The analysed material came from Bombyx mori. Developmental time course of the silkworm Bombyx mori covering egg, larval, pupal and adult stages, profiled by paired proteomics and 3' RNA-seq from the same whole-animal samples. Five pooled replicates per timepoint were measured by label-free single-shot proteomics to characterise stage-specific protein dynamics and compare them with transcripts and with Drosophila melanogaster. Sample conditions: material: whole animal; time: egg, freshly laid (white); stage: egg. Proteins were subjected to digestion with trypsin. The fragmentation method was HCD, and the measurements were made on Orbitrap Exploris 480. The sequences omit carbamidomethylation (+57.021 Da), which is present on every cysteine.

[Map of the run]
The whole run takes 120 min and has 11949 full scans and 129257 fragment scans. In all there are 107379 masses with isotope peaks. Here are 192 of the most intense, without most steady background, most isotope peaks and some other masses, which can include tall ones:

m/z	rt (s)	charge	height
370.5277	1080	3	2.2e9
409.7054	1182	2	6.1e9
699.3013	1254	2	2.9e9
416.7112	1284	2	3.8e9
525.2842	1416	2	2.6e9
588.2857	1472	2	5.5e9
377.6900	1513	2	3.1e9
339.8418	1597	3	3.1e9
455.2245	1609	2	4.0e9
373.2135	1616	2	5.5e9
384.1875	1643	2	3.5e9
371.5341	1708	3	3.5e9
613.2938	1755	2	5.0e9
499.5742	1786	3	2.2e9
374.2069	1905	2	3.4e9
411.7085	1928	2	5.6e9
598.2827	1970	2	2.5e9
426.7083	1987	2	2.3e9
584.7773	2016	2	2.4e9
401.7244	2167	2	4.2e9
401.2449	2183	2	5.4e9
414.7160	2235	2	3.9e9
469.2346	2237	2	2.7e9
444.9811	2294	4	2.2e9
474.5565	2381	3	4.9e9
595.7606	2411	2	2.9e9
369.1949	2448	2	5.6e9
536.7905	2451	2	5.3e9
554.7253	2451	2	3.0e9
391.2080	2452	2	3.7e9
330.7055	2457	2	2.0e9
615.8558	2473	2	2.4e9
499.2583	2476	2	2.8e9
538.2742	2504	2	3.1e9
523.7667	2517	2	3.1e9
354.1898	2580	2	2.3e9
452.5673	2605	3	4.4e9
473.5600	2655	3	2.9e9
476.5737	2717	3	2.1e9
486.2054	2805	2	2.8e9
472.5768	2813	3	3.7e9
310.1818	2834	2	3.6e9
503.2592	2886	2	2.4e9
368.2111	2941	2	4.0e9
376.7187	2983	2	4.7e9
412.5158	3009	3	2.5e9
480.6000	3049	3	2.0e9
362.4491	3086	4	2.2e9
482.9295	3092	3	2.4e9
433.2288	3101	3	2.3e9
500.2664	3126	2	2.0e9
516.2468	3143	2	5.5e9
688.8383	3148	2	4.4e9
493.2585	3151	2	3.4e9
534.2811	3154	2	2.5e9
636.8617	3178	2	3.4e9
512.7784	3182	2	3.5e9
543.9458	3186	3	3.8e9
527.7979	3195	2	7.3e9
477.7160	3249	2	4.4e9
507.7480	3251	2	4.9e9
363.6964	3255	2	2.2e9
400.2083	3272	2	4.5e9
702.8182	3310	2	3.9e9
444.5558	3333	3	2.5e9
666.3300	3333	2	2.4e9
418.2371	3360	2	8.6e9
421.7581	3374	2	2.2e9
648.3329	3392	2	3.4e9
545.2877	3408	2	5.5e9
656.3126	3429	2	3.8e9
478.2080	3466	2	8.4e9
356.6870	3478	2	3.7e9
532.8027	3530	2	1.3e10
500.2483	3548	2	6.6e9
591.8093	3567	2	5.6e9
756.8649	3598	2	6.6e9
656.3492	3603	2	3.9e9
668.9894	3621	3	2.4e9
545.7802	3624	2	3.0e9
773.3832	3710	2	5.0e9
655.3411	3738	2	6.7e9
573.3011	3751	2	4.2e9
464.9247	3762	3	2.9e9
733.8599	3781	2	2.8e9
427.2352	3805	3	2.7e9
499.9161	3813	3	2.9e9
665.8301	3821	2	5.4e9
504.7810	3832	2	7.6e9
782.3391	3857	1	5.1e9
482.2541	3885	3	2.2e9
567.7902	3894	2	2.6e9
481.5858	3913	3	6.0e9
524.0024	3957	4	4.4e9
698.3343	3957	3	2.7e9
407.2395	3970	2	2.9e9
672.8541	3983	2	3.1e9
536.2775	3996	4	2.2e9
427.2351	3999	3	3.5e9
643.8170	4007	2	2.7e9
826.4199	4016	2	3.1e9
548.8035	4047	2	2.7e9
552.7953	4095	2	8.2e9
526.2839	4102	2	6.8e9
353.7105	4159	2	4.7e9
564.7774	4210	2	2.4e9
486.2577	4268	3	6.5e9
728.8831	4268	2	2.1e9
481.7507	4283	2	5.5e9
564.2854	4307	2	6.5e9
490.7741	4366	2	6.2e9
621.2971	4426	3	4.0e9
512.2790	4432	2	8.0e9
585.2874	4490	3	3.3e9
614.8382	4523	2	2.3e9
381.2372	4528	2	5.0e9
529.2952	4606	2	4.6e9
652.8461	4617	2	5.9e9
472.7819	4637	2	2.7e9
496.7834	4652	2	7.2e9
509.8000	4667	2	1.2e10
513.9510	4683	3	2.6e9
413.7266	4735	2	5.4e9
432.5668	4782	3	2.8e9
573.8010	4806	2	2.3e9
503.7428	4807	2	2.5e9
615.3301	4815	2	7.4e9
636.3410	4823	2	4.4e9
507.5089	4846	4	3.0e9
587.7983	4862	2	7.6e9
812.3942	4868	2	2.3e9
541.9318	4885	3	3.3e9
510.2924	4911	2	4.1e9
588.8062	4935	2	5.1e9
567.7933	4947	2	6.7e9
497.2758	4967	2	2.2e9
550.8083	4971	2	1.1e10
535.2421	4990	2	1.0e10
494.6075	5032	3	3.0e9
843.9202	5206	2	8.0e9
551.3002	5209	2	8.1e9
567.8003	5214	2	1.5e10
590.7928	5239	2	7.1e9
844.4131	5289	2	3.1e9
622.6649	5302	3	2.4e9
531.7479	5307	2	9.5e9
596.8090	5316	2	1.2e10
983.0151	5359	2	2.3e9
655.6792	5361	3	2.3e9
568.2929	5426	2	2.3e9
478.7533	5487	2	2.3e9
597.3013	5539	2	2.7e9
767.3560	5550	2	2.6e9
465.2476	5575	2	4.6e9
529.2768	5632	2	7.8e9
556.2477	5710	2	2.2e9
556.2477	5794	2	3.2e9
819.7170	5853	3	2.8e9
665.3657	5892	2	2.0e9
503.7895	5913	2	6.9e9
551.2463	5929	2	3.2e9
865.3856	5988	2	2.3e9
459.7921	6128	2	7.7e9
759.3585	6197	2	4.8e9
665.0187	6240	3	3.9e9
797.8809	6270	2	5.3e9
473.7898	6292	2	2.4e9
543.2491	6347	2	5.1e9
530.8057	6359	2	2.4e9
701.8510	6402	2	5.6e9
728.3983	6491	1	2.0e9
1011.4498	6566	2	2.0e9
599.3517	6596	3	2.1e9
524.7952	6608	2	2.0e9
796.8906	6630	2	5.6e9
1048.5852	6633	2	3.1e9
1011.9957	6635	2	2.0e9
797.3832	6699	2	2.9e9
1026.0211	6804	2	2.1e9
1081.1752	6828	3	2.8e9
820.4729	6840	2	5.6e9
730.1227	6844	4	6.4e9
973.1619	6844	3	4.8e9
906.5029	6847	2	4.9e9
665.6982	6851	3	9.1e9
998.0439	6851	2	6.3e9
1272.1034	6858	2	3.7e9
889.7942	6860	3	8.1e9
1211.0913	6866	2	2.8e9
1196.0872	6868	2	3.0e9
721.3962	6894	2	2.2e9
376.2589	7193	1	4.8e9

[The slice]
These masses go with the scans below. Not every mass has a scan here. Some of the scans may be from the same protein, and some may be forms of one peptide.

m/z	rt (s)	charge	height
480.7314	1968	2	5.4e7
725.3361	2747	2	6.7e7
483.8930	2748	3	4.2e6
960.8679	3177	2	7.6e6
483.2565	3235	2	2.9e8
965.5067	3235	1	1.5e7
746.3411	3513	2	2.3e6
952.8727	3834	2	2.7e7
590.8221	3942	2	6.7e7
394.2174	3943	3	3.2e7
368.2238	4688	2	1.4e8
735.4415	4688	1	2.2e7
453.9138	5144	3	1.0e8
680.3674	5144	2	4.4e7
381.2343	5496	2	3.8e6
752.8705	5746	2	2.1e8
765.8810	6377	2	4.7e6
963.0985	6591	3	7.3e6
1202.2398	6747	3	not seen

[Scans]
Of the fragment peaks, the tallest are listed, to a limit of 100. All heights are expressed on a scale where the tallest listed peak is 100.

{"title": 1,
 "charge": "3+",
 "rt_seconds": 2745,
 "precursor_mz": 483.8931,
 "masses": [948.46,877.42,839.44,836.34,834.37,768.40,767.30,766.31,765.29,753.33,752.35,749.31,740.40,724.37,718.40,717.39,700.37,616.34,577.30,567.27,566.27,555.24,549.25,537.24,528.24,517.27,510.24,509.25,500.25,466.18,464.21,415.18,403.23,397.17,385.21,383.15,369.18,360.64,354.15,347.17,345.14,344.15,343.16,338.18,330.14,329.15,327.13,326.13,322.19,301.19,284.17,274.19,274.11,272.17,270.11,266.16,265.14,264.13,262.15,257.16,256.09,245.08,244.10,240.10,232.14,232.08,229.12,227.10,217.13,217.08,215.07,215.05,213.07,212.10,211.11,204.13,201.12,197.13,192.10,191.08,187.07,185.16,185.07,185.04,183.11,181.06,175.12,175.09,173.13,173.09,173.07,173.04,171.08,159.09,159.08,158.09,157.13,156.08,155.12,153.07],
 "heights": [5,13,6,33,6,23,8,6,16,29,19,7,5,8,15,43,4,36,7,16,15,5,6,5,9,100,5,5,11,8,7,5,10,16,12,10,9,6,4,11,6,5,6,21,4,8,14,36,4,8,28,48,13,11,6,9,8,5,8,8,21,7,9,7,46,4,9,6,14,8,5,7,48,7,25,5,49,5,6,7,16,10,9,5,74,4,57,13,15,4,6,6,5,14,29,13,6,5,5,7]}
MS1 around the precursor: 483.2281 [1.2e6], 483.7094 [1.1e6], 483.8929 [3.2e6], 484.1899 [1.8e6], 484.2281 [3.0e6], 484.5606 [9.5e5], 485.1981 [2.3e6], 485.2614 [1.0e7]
Proposed sequence: EVDASACTVNEVR, probability 99%
Protein: Niemann-Pick disease type-C2 like protein (NPC2a, Q69FX2)
Explained peaks:
158.09 y1-NH3
175.12 y1
201.12 a2
211.11 b2-H2O
229.12 b2
256.09 internal DAS-H2O
257.16 y2-NH3
274.11 internal DAS
274.19 y2
326.13 b3-H2O
343.16 internal VNE
344.15 b3
345.14 internal DASA
397.17 b4-H2O
403.23 y3
415.18 b4
500.25 y4-NH3
509.25 y9-H2O(2+)
517.27 y4
555.24 b6-H2O
616.34 y5
700.37 y6-NH3
717.39 y6
877.42 y7
948.46 y8

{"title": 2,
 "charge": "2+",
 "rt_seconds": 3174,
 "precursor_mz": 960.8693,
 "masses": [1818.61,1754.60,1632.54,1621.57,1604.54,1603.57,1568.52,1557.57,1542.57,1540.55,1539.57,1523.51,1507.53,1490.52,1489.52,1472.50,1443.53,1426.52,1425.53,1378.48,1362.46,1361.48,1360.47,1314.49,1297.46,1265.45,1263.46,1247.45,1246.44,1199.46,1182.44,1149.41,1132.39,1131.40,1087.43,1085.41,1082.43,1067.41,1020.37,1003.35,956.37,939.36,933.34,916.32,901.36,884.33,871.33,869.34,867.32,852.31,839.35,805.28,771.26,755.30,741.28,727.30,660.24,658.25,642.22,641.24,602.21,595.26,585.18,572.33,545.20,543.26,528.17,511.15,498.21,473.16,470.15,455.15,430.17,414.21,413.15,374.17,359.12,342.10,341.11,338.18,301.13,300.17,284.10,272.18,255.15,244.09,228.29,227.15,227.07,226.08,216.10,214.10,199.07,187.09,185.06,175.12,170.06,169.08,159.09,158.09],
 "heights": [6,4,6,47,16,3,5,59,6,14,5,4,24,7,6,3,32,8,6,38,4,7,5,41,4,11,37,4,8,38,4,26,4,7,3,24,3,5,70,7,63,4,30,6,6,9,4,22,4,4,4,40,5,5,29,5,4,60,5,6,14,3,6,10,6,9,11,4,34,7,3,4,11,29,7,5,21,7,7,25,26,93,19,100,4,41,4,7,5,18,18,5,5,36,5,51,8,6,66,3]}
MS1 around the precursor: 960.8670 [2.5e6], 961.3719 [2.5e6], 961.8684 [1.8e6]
Proposed sequence: LWNEDNESQM(ox)CCYR, probability 99%
Protein: Niemann-Pick disease type-C2 like protein (NPC2a, Q69FX2)
Explained peaks:
158.09 y1-NH3
159.09 Imm-W
175.12 y1
216.10 internal SQ
226.08 internal NE-H2O
244.09 internal NE
272.18 a2
300.17 b2
301.13 internal WN
338.18 y2
341.11 internal NED-H2O
359.12 internal NED
414.21 b3
430.17 internal WNE
473.16 internal NEDN
498.21 y3
545.20 internal WNED
658.25 y4
741.28 y5-CH4SO
755.30 b6-NH3
805.28 y5
869.34 y6-CH4SO
901.36 b7
933.34 y6
956.37 y7-CH4SO
1003.35 y7-NH3
1020.37 y7
1085.41 y8-CH4SO
1131.40 y8-H2O
1132.39 y8-NH3
1149.41 y8
1199.46 y9-CH4SO
1246.44 y9-NH3
1263.46 y9
1314.49 y10-CH4SO
1360.47 y10-H2O
1361.48 y10-H2O isotope
1378.48 y10
1443.53 y11-CH4SO
1489.52 y11-H2O
1490.52 y11-H2O isotope
1507.53 y11
1557.57 y12-CH4SO
1603.57 y12-H2O
1604.54 y12-NH3
1621.57 y12

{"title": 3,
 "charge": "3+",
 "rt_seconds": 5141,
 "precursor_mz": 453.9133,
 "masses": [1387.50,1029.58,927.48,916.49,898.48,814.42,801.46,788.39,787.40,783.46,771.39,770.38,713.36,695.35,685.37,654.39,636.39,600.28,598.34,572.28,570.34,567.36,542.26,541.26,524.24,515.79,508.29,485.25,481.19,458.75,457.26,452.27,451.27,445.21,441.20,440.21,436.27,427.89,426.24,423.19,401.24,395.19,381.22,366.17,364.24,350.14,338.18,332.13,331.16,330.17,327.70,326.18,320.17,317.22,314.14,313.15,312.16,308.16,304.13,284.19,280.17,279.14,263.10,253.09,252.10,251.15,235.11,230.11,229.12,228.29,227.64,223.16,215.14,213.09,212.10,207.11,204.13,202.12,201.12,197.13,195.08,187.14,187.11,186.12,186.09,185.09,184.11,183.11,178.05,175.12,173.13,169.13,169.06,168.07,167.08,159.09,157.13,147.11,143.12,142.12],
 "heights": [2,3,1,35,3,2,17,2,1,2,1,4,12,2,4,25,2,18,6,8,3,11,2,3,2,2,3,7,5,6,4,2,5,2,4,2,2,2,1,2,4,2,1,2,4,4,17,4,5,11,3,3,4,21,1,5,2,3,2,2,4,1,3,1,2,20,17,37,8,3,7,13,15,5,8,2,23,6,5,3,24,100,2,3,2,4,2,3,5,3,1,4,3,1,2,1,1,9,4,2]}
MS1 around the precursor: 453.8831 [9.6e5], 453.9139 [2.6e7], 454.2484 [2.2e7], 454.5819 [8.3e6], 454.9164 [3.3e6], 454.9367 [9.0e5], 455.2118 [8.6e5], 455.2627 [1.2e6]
Proposed sequence: TQTLDFSLHIGK, probability 99%
Protein: Niemann-Pick disease type-C2 like protein (NPC2a, Q69FX2)
Explained peaks:
147.11 y1
186.12 y2-H2O
187.11 y2-NH3
202.12 a2
204.13 y2
212.10 b2-H2O
213.09 b2-NH3
227.64 y4(2+)
230.11 b2
284.19 y5(2+)
312.16 internal TLD-H2O
313.15 b3-H2O
314.14 b3-NH3
317.22 y3
320.17 internal SLH-H2O
327.70 y6(2+)
330.17 internal TLD
331.16 b3
332.13 internal DFS-H2O
338.18 internal SLH
350.14 internal DFS
364.24 internal LHI
401.24 y7(2+)
426.24 b4-H2O
436.27 y4-H2O
451.27 internal SLHI
458.75 y8(2+)
485.25 internal FSLH
541.26 b5-H2O
567.36 y5
636.39 y6-H2O
654.39 y6
783.46 y7-H2O
801.46 y7
898.48 y8-H2O
916.49 y8
1029.58 y9

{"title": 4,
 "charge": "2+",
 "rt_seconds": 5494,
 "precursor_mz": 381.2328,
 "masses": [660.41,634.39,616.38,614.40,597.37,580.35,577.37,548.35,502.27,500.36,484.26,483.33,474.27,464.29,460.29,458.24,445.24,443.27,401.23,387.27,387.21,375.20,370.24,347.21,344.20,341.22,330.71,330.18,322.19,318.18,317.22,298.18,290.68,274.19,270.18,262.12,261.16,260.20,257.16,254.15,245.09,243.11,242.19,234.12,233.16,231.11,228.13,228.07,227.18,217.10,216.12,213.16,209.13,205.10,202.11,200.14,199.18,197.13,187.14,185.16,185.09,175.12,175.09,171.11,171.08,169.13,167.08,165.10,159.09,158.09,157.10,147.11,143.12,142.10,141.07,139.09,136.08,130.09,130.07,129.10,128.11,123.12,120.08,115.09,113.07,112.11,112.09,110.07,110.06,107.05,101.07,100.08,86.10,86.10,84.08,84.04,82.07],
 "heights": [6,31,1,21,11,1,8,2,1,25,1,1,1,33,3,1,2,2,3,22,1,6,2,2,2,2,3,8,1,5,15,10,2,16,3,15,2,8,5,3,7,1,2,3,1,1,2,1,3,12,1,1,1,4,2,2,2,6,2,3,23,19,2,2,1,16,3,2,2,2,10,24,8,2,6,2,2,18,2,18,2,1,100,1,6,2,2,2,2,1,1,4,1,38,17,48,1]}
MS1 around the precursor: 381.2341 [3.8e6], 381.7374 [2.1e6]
Proposed sequence: (+26)-TGLFGLK, probability 80%
Protein: Niemann-Pick disease type-C2 like protein (NPC2a, Q69FX2), if the peptide is right
Explained peaks:
84.08 Imm-K-NH3
86.10 Imm-L/I
100.08 a1
120.08 Imm-F
129.10 y1-H2O
130.09 y1-NH3
143.12 internal GL-CO
147.11 y1
157.10 a2
167.08 b2-H2O
171.11 internal GL
185.09 b2
205.10 internal FG
233.16 internal LF-CO
242.19 y2-H2O
260.20 y2
261.16 internal LF
270.18 a3
298.18 b3
317.22 y3
318.18 internal GLF
375.20 internal GLFG
445.24 b4
464.29 y4
474.27 a5
484.26 b5-H2O
502.27 b5
577.37 y5
634.39 y6

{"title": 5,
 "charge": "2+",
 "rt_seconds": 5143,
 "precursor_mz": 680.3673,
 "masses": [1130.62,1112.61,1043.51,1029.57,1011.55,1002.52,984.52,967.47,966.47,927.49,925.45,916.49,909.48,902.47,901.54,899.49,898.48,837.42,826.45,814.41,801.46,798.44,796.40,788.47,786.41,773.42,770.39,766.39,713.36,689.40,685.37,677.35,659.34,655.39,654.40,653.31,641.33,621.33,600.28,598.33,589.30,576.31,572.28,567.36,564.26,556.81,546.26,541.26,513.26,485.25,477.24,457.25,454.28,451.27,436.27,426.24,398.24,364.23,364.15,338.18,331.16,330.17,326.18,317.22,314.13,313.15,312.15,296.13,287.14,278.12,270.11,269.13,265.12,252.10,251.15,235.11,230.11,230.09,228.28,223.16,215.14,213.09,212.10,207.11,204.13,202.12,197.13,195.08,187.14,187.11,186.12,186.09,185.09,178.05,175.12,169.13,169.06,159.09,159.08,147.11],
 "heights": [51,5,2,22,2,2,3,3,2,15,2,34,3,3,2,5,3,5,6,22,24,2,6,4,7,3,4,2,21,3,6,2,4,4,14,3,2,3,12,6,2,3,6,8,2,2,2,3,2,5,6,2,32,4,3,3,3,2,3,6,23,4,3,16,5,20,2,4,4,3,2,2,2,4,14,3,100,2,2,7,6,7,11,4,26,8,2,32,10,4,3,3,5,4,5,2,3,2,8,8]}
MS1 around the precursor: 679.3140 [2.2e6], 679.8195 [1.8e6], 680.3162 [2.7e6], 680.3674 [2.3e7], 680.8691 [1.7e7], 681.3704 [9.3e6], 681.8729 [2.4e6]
The same neutral mass as scan 3, at another charge and at about the same time. Recurring here: that scan's y1, y2, y3, y5, y6, y7, y8 and y9.
Proposed sequence: TQTLDFSLHIGK, probability 99%
Protein: Niemann-Pick disease type-C2 like protein (NPC2a, Q69FX2)
Explained peaks:
147.11 y1
186.12 y2-H2O
187.11 y2-NH3
187.14 internal TL-CO
197.13 internal TL-H2O
202.12 a2
204.13 y2
207.11 internal FS-CO
212.10 b2-H2O
213.09 b2-NH3
215.14 internal TL
223.16 internal LH-CO
230.11 b2
235.11 internal FS
251.15 internal LH
312.15 internal TLD-H2O
313.15 b3-H2O
314.13 b3-NH3
317.22 y3
330.17 internal TLD
331.16 b3
338.18 internal SLH
364.23 internal LHI
426.24 b4-H2O
436.27 y4-H2O
451.27 internal SLHI
454.28 y4
485.25 internal FSLH
541.26 b5-H2O
556.81 y10-H2O(2+)
567.36 y5
621.33 y11-NH3(2+)
654.40 y6
801.46 y7
898.48 y8-H2O
916.49 y8
1029.57 y9
1043.51 b9
1112.61 y10-H2O
1130.62 y10
Further peaks fit a co-eluting peptide: DVDEIVLVGGSTR (2+, m/z 680.36): y1 175.12, y5 477.24, y6 576.31, y7 689.40, y8 788.47, y9 901.54

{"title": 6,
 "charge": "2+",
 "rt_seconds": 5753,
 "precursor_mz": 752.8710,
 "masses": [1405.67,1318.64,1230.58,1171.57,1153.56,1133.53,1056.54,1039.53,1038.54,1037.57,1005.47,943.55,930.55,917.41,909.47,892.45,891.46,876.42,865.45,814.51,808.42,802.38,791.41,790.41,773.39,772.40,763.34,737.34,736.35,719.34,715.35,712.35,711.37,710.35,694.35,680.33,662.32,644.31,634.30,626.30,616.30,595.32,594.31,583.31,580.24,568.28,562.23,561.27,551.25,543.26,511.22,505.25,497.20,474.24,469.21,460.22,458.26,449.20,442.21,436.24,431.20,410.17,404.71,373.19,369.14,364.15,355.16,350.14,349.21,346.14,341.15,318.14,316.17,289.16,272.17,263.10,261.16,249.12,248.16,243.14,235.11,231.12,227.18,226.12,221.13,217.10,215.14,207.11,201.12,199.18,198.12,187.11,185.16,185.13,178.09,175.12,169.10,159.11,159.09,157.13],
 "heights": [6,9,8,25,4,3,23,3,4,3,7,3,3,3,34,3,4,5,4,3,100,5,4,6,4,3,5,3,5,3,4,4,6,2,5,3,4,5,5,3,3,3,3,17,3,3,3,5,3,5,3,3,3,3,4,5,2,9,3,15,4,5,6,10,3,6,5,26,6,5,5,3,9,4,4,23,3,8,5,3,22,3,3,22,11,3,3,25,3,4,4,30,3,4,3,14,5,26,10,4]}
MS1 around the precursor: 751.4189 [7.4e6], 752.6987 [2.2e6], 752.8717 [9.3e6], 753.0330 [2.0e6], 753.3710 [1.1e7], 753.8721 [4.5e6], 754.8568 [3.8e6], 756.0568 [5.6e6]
Proposed sequence: VSFDFTPQFSTTK, probability 99%
Protein: Niemann-Pick disease type-C2 like protein (NPC2a, Q69FX2)
Explained peaks:
159.11 a2
169.10 b2-H2O
187.11 b2
198.12 internal PQ-CO
207.11 internal SF-CO
217.10 internal SF-H2O
221.13 internal FT-CO
226.12 internal PQ
231.12 internal FT-H2O
235.11 internal SF
248.16 y2
249.12 internal FT
263.10 internal FD
316.17 b3-H2O
346.14 internal DFT-H2O
349.21 y3
350.14 internal SFD
364.15 internal DFT
373.19 internal PQF
404.71 y7(2+)
410.17 internal FDF
431.20 b4-H2O
436.24 y4
449.20 b4
460.22 internal PQFS
474.24 internal FTPQ
511.22 internal FDFT
561.27 internal PQFST
583.31 y5
662.32 internal PQFSTT
711.37 y6
790.41 y7-H2O
808.42 y7
891.46 y8-H2O
892.45 y8-NH3
909.47 y8
1038.54 y9-H2O
1056.54 y9
1153.56 y10-H2O
1171.57 y10
1318.64 y11
1405.67 y12

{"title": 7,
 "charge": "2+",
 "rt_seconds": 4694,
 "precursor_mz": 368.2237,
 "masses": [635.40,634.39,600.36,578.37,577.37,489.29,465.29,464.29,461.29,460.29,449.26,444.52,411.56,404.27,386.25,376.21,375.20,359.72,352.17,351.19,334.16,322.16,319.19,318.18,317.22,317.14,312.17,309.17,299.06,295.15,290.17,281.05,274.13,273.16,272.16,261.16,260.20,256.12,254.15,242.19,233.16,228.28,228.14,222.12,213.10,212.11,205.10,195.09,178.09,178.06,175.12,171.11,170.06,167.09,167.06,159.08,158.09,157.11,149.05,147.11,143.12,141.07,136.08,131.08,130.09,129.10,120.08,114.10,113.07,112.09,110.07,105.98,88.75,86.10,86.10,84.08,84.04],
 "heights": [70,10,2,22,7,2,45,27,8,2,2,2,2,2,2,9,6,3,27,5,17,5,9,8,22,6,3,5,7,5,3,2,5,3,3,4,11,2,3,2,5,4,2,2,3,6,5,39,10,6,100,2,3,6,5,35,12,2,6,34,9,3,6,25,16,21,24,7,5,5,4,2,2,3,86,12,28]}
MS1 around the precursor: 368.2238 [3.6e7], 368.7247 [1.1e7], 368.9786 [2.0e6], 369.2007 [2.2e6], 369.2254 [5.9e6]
Proposed sequence: TGLFGLK, probability 95%
Protein: Niemann-Pick disease type-C2 like protein (NPC2a, Q69FX2)
Explained peaks:
84.08 Imm-K-NH3
86.10 Imm-L/I
120.08 Imm-F
129.10 y1-H2O
130.09 y1-NH3
131.08 a2
141.07 b2-H2O
147.11 y1
159.08 b2
242.19 y2-H2O
254.15 b3-H2O
260.20 y2
272.16 b3
317.22 y3
318.18 internal GLF
375.20 internal GLFG
464.29 y4
577.37 y5
634.39 y6

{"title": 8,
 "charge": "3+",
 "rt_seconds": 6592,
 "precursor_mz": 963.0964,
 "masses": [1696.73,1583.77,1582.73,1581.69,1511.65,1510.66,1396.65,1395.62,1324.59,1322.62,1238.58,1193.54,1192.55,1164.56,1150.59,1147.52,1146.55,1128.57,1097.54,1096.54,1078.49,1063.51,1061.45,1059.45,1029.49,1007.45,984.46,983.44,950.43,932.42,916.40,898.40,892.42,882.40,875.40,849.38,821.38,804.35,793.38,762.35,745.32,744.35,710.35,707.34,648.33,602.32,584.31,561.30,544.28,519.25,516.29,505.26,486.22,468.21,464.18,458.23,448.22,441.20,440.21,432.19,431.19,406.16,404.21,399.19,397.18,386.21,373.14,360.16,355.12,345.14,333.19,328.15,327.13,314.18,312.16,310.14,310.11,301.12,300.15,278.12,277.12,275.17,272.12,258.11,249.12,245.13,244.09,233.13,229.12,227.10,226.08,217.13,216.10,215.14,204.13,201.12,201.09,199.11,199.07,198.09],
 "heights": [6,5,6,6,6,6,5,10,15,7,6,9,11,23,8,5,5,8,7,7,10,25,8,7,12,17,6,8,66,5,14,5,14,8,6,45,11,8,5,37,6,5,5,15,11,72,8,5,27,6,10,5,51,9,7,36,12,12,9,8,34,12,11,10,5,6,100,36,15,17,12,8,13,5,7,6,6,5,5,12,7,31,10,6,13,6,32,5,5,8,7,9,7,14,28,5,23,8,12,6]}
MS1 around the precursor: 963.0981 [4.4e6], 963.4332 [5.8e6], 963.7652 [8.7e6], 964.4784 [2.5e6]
Proposed sequence: N(deam)GAEIPFDALYNADACTLTSCPTEAGK, probability 98%
Protein: Niemann-Pick disease type-C2 like protein (NPC2a, Q69FX2)
Explained peaks:
199.11 internal PT
201.09 internal AE
204.13 y2
215.14 internal TL
216.10 a3
217.13 internal PF-CO
226.08 b3-H2O
244.09 b3
245.13 internal PF
258.11 internal GAE
275.17 y3
278.12 internal YN
300.15 internal DAL
301.12 internal NAD
310.14 internal PTE-H2O
328.15 internal PTE
345.14 a4
355.12 b4-H2O
360.16 internal PFD
373.14 b4
386.21 y4-H2O
399.19 internal PTEA
404.21 y4
431.19 internal PFDA
458.23 a5
464.18 internal YNAD
468.21 b5-H2O
486.22 b5
505.26 y5
544.28 internal PFDAL
584.31 y6-H2O
602.32 y6
707.34 internal PFDALY
745.32 y7-NH3
762.35 y7
849.38 y8
898.40 b9-H2O
916.40 b9
932.42 y9-H2O
950.43 y9
1029.49 b10
1063.51 y10
1146.55 y11-H2O
1147.52 y11-NH3
1164.56 y11
1192.55 b11
1324.59 y12
1395.62 y13
1510.66 y14
1581.69 y15

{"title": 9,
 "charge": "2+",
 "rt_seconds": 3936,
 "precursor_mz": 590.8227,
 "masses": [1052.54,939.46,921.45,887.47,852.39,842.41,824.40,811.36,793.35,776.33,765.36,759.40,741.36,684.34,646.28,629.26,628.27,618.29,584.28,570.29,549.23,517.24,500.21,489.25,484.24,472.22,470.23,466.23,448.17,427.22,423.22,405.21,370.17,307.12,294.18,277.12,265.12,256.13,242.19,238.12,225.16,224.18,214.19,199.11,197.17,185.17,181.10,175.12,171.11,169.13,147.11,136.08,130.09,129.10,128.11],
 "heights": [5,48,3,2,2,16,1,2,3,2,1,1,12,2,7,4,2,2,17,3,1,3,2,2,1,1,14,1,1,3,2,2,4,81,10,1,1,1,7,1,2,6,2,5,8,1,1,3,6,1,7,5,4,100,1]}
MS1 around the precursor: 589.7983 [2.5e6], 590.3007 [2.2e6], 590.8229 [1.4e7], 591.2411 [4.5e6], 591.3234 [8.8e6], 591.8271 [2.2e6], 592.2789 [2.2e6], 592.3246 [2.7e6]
Proposed sequence: KLPTGNFEFK, probability 99%
Protein: Niemann-Pick disease type-C2 like protein (NPC2a, Q69FX2)
Explained peaks:
129.10 y1-H2O
130.09 y1-NH3
147.11 y1
214.19 a2
224.18 b2-H2O
225.16 b2-NH3
238.12 internal PTG-H2O
242.19 b2
256.13 internal PTG
294.18 y2
370.17 internal PTGN
405.21 y3-H2O
423.22 y3
470.23 y8(2+)
517.24 internal PTGNF
570.29 y4
646.28 internal PTGNFE
684.34 y5
741.36 y6
824.40 y7-H2O
842.41 y7
921.45 y8-H2O
939.46 y8
1052.54 y9

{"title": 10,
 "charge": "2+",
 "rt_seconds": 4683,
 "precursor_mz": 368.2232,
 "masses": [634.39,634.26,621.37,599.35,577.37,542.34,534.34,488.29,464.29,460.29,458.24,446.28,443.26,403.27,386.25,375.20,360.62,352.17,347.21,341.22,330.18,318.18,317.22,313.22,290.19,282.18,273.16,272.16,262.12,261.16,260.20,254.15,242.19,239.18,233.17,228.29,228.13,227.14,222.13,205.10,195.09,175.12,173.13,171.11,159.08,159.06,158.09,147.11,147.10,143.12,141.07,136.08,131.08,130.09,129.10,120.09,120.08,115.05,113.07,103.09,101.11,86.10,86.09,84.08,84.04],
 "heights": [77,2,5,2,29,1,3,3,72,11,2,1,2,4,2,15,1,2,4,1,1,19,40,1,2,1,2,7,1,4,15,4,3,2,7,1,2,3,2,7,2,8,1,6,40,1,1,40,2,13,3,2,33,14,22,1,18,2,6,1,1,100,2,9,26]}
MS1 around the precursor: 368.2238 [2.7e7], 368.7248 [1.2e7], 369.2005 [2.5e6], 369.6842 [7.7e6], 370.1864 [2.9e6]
Same precursor as scan 7 and at about the same time. Shared peaks include that scan's b2, b3, y1, y2, y3, y4, y5 and y6.
Proposed sequence: TGLFGLK, probability 95%
Protein: Niemann-Pick disease type-C2 like protein (NPC2a, Q69FX2)
Explained peaks:
84.08 Imm-K-NH3
86.10 Imm-L/I
101.11 Imm-K
120.08 Imm-F
129.10 y1-H2O
130.09 y1-NH3
131.08 a2
141.07 b2-H2O
143.12 internal GL-CO
147.11 y1
159.08 b2
171.11 internal GL
205.10 internal FG
233.17 internal LF-CO
242.19 y2-H2O
254.15 b3-H2O
260.20 y2
261.16 internal LF
272.16 b3
317.22 y3
318.18 internal GLF
375.20 internal GLFG
446.28 y4-H2O
458.24 b5-H2O
464.29 y4
577.37 y5
634.39 y6

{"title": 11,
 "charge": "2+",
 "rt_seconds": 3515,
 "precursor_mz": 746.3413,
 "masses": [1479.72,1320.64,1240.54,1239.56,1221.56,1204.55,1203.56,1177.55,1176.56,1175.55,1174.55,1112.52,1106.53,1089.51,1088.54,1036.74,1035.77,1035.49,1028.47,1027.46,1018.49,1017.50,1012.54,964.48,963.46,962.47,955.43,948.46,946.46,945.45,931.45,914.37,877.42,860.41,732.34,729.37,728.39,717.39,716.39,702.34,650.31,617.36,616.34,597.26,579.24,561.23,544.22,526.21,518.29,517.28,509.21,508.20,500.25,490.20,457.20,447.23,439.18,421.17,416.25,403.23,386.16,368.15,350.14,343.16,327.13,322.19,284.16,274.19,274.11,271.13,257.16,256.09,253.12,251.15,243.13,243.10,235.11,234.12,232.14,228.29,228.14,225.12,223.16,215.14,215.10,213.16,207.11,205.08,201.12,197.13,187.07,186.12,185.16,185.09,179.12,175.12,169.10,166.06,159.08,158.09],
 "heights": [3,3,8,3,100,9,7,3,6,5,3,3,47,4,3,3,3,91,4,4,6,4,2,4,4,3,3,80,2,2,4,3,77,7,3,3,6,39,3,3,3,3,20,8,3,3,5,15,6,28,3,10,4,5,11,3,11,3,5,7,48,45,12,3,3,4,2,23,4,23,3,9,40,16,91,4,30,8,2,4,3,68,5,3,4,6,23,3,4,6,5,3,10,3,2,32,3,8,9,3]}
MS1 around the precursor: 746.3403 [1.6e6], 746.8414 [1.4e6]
Against scan 1, this peptide measures about 42.01 Da heavier. Shared peaks include scan 1's y1, y2, y3, y4, y5, y6, y7 and y8. Shifted by that mass: scan 1's b2 to 271.13, b3 to 386.16, b4 to 457.20.
Proposed sequence: (ac)-EVDASACTVNEVR, probability 70%
Protein: Niemann-Pick disease type-C2 like protein (NPC2a, Q69FX2), if the peptide is right
Explained peaks:
158.09 y1-NH3
159.08 internal AS
175.12 y1
187.07 internal DA
201.12 internal TV
215.10 internal VD
243.13 a2
253.12 b2-H2O
256.09 internal DAS-H2O
257.16 y2-NH3
271.13 b2
274.11 internal DAS
274.19 y2
343.16 internal VNE
368.15 b3-H2O
386.16 b3
403.23 y3
439.18 b4-H2O
457.20 b4
500.25 y4-NH3
517.28 y4
526.21 b5-H2O
544.22 b5
597.26 b6-H2O
616.34 y5
717.39 y6
877.42 y7
948.46 y8
1035.49 y9
1106.53 y10
1221.56 y11
1320.64 y12

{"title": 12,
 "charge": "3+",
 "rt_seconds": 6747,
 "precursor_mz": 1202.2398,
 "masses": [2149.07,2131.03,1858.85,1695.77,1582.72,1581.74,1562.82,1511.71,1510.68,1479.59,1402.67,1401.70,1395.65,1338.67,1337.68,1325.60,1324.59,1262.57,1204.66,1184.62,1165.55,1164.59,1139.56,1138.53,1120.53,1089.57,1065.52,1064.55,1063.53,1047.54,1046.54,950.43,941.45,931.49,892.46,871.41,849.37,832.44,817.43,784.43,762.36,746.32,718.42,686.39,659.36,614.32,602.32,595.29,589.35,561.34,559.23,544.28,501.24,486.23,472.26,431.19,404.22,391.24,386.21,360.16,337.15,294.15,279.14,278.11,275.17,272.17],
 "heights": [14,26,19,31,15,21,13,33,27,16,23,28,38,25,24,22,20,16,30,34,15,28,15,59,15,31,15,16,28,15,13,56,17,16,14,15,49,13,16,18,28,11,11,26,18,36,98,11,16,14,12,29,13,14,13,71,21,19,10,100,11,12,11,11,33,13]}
Proposed sequence: TGLFGLKN(deam)GAEIPFDALYNADACTLTSCPTEAGK isolated at M+1, probability 90%
Protein: Niemann-Pick disease type-C2 like protein (NPC2a, Q69FX2)
Explained peaks:
275.17 y3
360.16 internal PFD
386.21 y4-H2O
404.22 y4
431.19 internal PFDA
544.28 internal PFDAL
589.35 b6
602.32 y6
762.36 y7
832.44 b8
849.37 y8
950.43 y9
1047.54 b20(2+)
1063.53 y10
1089.57 b11
1164.59 y11
1184.62 b12-H2O
1262.57 b24-NH3(2+)
1324.59 y12
1395.65 y13
1510.68 y14
1695.77 y16

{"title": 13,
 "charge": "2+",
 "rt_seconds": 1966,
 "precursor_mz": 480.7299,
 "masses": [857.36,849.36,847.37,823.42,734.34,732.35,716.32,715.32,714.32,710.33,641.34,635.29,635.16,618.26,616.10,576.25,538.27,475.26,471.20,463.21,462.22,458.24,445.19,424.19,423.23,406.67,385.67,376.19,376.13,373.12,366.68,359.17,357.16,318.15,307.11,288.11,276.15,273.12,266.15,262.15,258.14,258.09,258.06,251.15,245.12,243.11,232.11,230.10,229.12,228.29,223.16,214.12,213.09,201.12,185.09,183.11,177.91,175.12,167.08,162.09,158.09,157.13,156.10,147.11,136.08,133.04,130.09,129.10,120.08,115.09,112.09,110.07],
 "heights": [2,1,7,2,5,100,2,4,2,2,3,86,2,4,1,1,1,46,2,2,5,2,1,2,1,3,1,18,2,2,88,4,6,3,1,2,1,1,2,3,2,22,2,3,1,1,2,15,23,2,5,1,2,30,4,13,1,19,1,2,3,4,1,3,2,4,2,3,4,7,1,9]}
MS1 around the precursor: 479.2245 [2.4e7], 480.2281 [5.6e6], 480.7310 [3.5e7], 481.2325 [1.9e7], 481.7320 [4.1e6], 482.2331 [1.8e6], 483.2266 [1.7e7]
Proposed sequence: IDPCVNSR, probability 90%
Protein: Niemann-Pick disease type-C2 like protein (NPC2a, Q69FX2)
Explained peaks:
112.09 Imm-R-NH3
133.04 Imm-C(cam)
158.09 y1-NH3
175.12 y1
185.09 internal DP-CO
201.12 a2
213.09 internal DP
214.12 internal VN
229.12 b2
230.10 internal PC-CO
245.12 y2-NH3
258.09 internal PC
262.15 y2
318.15 y5(2+)
357.16 internal PCV
359.17 y3-NH3
366.68 y6(2+)
373.12 internal DPC
376.19 y3
424.19 y7(2+)
458.24 y4-NH3
471.20 internal PCVN
475.26 y4
618.26 y5-NH3
635.29 y5
715.32 y6-NH3
732.35 y6
847.37 y7
Further peaks fit a co-eluting peptide: HLTGEFEK (2+, m/z 480.74): y1 147.11, b2 251.15, y2 276.15, y3 423.23, b5 538.27, y6 710.33, y7 823.42

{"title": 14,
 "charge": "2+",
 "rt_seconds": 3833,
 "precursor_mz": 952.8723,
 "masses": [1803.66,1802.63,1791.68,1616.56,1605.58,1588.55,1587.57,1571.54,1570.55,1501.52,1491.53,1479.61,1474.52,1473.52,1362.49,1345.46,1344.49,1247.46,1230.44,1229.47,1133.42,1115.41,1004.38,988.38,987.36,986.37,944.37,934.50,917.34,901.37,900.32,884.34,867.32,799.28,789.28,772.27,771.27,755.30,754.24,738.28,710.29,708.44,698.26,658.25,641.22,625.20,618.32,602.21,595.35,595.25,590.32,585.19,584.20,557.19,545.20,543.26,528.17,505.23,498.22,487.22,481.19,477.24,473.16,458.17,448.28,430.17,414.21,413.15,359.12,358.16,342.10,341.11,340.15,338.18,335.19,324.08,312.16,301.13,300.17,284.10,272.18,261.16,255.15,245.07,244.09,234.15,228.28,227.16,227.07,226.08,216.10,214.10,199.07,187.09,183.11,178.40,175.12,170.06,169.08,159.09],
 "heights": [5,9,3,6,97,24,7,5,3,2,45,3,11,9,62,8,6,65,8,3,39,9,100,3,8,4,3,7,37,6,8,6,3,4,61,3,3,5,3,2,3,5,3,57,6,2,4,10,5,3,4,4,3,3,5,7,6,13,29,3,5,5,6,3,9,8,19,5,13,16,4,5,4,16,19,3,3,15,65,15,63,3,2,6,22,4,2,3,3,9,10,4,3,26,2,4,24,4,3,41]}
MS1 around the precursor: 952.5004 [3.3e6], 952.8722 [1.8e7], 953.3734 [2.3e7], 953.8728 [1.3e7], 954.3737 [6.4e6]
Relative to scan 2, the neutral mass is about 15.99 Da lighter. The peaks in common include that scan's b2, b3, b7, y1, y2, y3 and y4. Moved by the same mass: scan 2's y5 to 789.28, y6 to 917.34, y7 to 1004.38, y8 to 1133.42, y9 to 1247.46.
Proposed sequence: LWNEDNESQMCCYR, probability 99%
Protein: Niemann-Pick disease type-C2 like protein (NPC2a, Q69FX2)
Explained peaks:
159.09 Imm-W
175.12 y1
216.10 internal SQ
226.08 internal NE-H2O
244.09 internal NE
272.18 a2
300.17 b2
301.13 internal WN
338.18 y2
341.11 internal NED-H2O
359.12 internal NED
414.21 b3
430.17 internal WNE
473.16 internal NEDN
481.19 y3-NH3
498.22 y3
543.26 b4
545.20 internal WNED
641.22 y4-NH3
658.25 y4
755.30 b6-NH3
789.28 y5
884.34 b7-NH3
900.32 y6-NH3
901.37 b7
917.34 y6
986.37 y7-H2O
1004.38 y7
1115.41 y8-H2O
1133.42 y8
1230.44 y9-NH3
1247.46 y9
1345.46 y10-NH3
1362.49 y10
1473.52 y11-H2O
1474.52 y11-H2O isotope
1491.53 y11
1587.57 y12-H2O
1588.55 y12-NH3
1605.58 y12

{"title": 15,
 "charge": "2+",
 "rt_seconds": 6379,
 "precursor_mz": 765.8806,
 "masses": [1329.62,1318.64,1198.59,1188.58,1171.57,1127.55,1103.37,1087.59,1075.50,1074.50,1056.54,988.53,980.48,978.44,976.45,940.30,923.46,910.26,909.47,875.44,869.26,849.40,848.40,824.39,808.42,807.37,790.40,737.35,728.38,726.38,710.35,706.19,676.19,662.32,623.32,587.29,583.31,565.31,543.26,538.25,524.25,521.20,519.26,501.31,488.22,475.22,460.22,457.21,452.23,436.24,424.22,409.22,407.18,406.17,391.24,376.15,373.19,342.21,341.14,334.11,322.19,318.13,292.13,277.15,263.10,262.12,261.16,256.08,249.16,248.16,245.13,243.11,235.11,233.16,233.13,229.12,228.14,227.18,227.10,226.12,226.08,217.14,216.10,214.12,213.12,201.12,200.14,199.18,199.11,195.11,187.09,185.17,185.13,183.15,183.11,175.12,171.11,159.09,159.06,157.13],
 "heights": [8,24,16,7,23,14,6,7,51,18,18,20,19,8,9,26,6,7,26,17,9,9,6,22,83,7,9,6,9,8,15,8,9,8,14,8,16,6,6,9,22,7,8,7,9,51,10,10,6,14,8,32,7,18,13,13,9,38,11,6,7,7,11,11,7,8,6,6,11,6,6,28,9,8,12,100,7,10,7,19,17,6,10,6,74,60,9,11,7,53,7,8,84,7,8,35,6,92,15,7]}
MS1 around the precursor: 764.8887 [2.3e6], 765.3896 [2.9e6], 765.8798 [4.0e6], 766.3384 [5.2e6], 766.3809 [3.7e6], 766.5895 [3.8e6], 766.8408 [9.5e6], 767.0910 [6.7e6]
Compared with scan 6, the neutral mass is about 26.02 Da heavier. The peaks in common include scan 6's y2, y4, y5, y7, y8, y9, y10 and y11. Shifted by that mass: scan 6's b2 to 213.12, b4 to 475.22.
Proposed sequence: (+26)-VSFDFTPQFSTTK, probability 90%
Protein: Niemann-Pick disease type-C2 like protein (NPC2a, Q69FX2)
Explained peaks:
185.13 a2
195.11 b2-H2O
213.12 b2
248.16 y2
373.19 internal PQF
436.24 y4
457.21 b4-H2O
460.22 internal PQFS
475.22 b4
583.31 y5
662.32 internal PQFSTT
808.42 y7
909.47 y8
1056.54 y9
1171.57 y10
1318.64 y11

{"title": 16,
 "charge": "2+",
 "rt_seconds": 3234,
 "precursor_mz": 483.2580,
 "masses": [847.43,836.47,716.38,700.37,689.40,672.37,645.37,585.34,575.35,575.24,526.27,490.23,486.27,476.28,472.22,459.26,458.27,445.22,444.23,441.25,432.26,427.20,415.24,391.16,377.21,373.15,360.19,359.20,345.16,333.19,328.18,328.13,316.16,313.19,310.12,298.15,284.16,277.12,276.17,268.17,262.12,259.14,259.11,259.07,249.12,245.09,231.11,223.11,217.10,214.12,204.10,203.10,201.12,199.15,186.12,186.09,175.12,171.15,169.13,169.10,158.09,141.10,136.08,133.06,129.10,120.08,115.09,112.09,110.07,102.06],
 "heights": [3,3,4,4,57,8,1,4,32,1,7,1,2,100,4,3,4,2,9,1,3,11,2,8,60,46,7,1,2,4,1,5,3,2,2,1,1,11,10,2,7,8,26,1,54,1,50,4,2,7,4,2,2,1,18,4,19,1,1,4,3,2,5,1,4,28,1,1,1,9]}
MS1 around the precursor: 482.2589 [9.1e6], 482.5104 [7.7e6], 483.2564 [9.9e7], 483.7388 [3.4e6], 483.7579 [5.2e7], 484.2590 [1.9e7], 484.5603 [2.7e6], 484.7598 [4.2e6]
Proposed sequence: EFNVVTTR, probability 99%
Protein: Niemann-Pick disease type-C2 like protein (NPC2a, Q69FX2)
Explained peaks:
102.06 a1
112.09 Imm-R-NH3
120.08 Imm-F
158.09 y1-NH3
171.15 internal VV-CO
175.12 y1
186.12 internal NV-CO
199.15 internal VV
201.12 internal VT
203.10 internal TT
214.12 internal NV
249.12 a2
259.11 b2-H2O
259.14 y2-NH3
262.12 internal FN
276.17 y2
277.12 b2
313.19 internal NVV
359.20 y3-H2O
360.19 y3-NH3
373.15 b3-H2O
377.21 y3
391.16 b3
458.27 y4-H2O
459.26 y4-NH3
472.22 b4-H2O
476.28 y4
490.23 b4
575.35 y5
672.37 y6-NH3
689.40 y6
836.47 y7

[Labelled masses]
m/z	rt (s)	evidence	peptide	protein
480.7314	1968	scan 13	IDPCVNSR	NPC2a
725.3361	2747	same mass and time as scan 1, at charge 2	EVDASACTVNEVR	NPC2a
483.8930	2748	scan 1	EVDASACTVNEVR	NPC2a
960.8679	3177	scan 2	LWNEDNESQM(ox)CCYR	NPC2a
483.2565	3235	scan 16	EFNVVTTR	NPC2a
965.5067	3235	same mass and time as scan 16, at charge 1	EFNVVTTR	NPC2a
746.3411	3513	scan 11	(ac)-EVDASACTVNEVR (uncertain)	NPC2a, if the peptide is right
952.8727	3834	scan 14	LWNEDNESQMCCYR	NPC2a
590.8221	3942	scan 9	KLPTGNFEFK	NPC2a
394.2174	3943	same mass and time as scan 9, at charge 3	KLPTGNFEFK	NPC2a
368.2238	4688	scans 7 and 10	TGLFGLK	NPC2a
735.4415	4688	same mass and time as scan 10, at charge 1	TGLFGLK	NPC2a
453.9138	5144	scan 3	TQTLDFSLHIGK	NPC2a
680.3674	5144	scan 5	TQTLDFSLHIGK	NPC2a
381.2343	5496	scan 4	(+26)-TGLFGLK (uncertain)	NPC2a, if the peptide is right
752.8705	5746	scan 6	VSFDFTPQFSTTK	NPC2a
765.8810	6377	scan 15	(+26)-VSFDFTPQFSTTK	NPC2a
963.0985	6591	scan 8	N(deam)GAEIPFDALYNADACTLTSCPTEAGK	NPC2a
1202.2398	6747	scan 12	TGLFGLKN(deam)GAEIPFDALYNADACTLTSCPTEAGK isolated at M+1	NPC2a

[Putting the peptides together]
- Scans 1, 2, 3, 5, 6, 7, 8, 9, 10, 12, 13, 14, 15 and 16: 10 peptides of Niemann-Pick disease type-C2 like protein (NPC2a, Q69FX2). These scans cover residues 19-26, 30-50, 62-74, 77-132 and 135-148 of its 154 residues. Scans 4 and 11 may belong here too.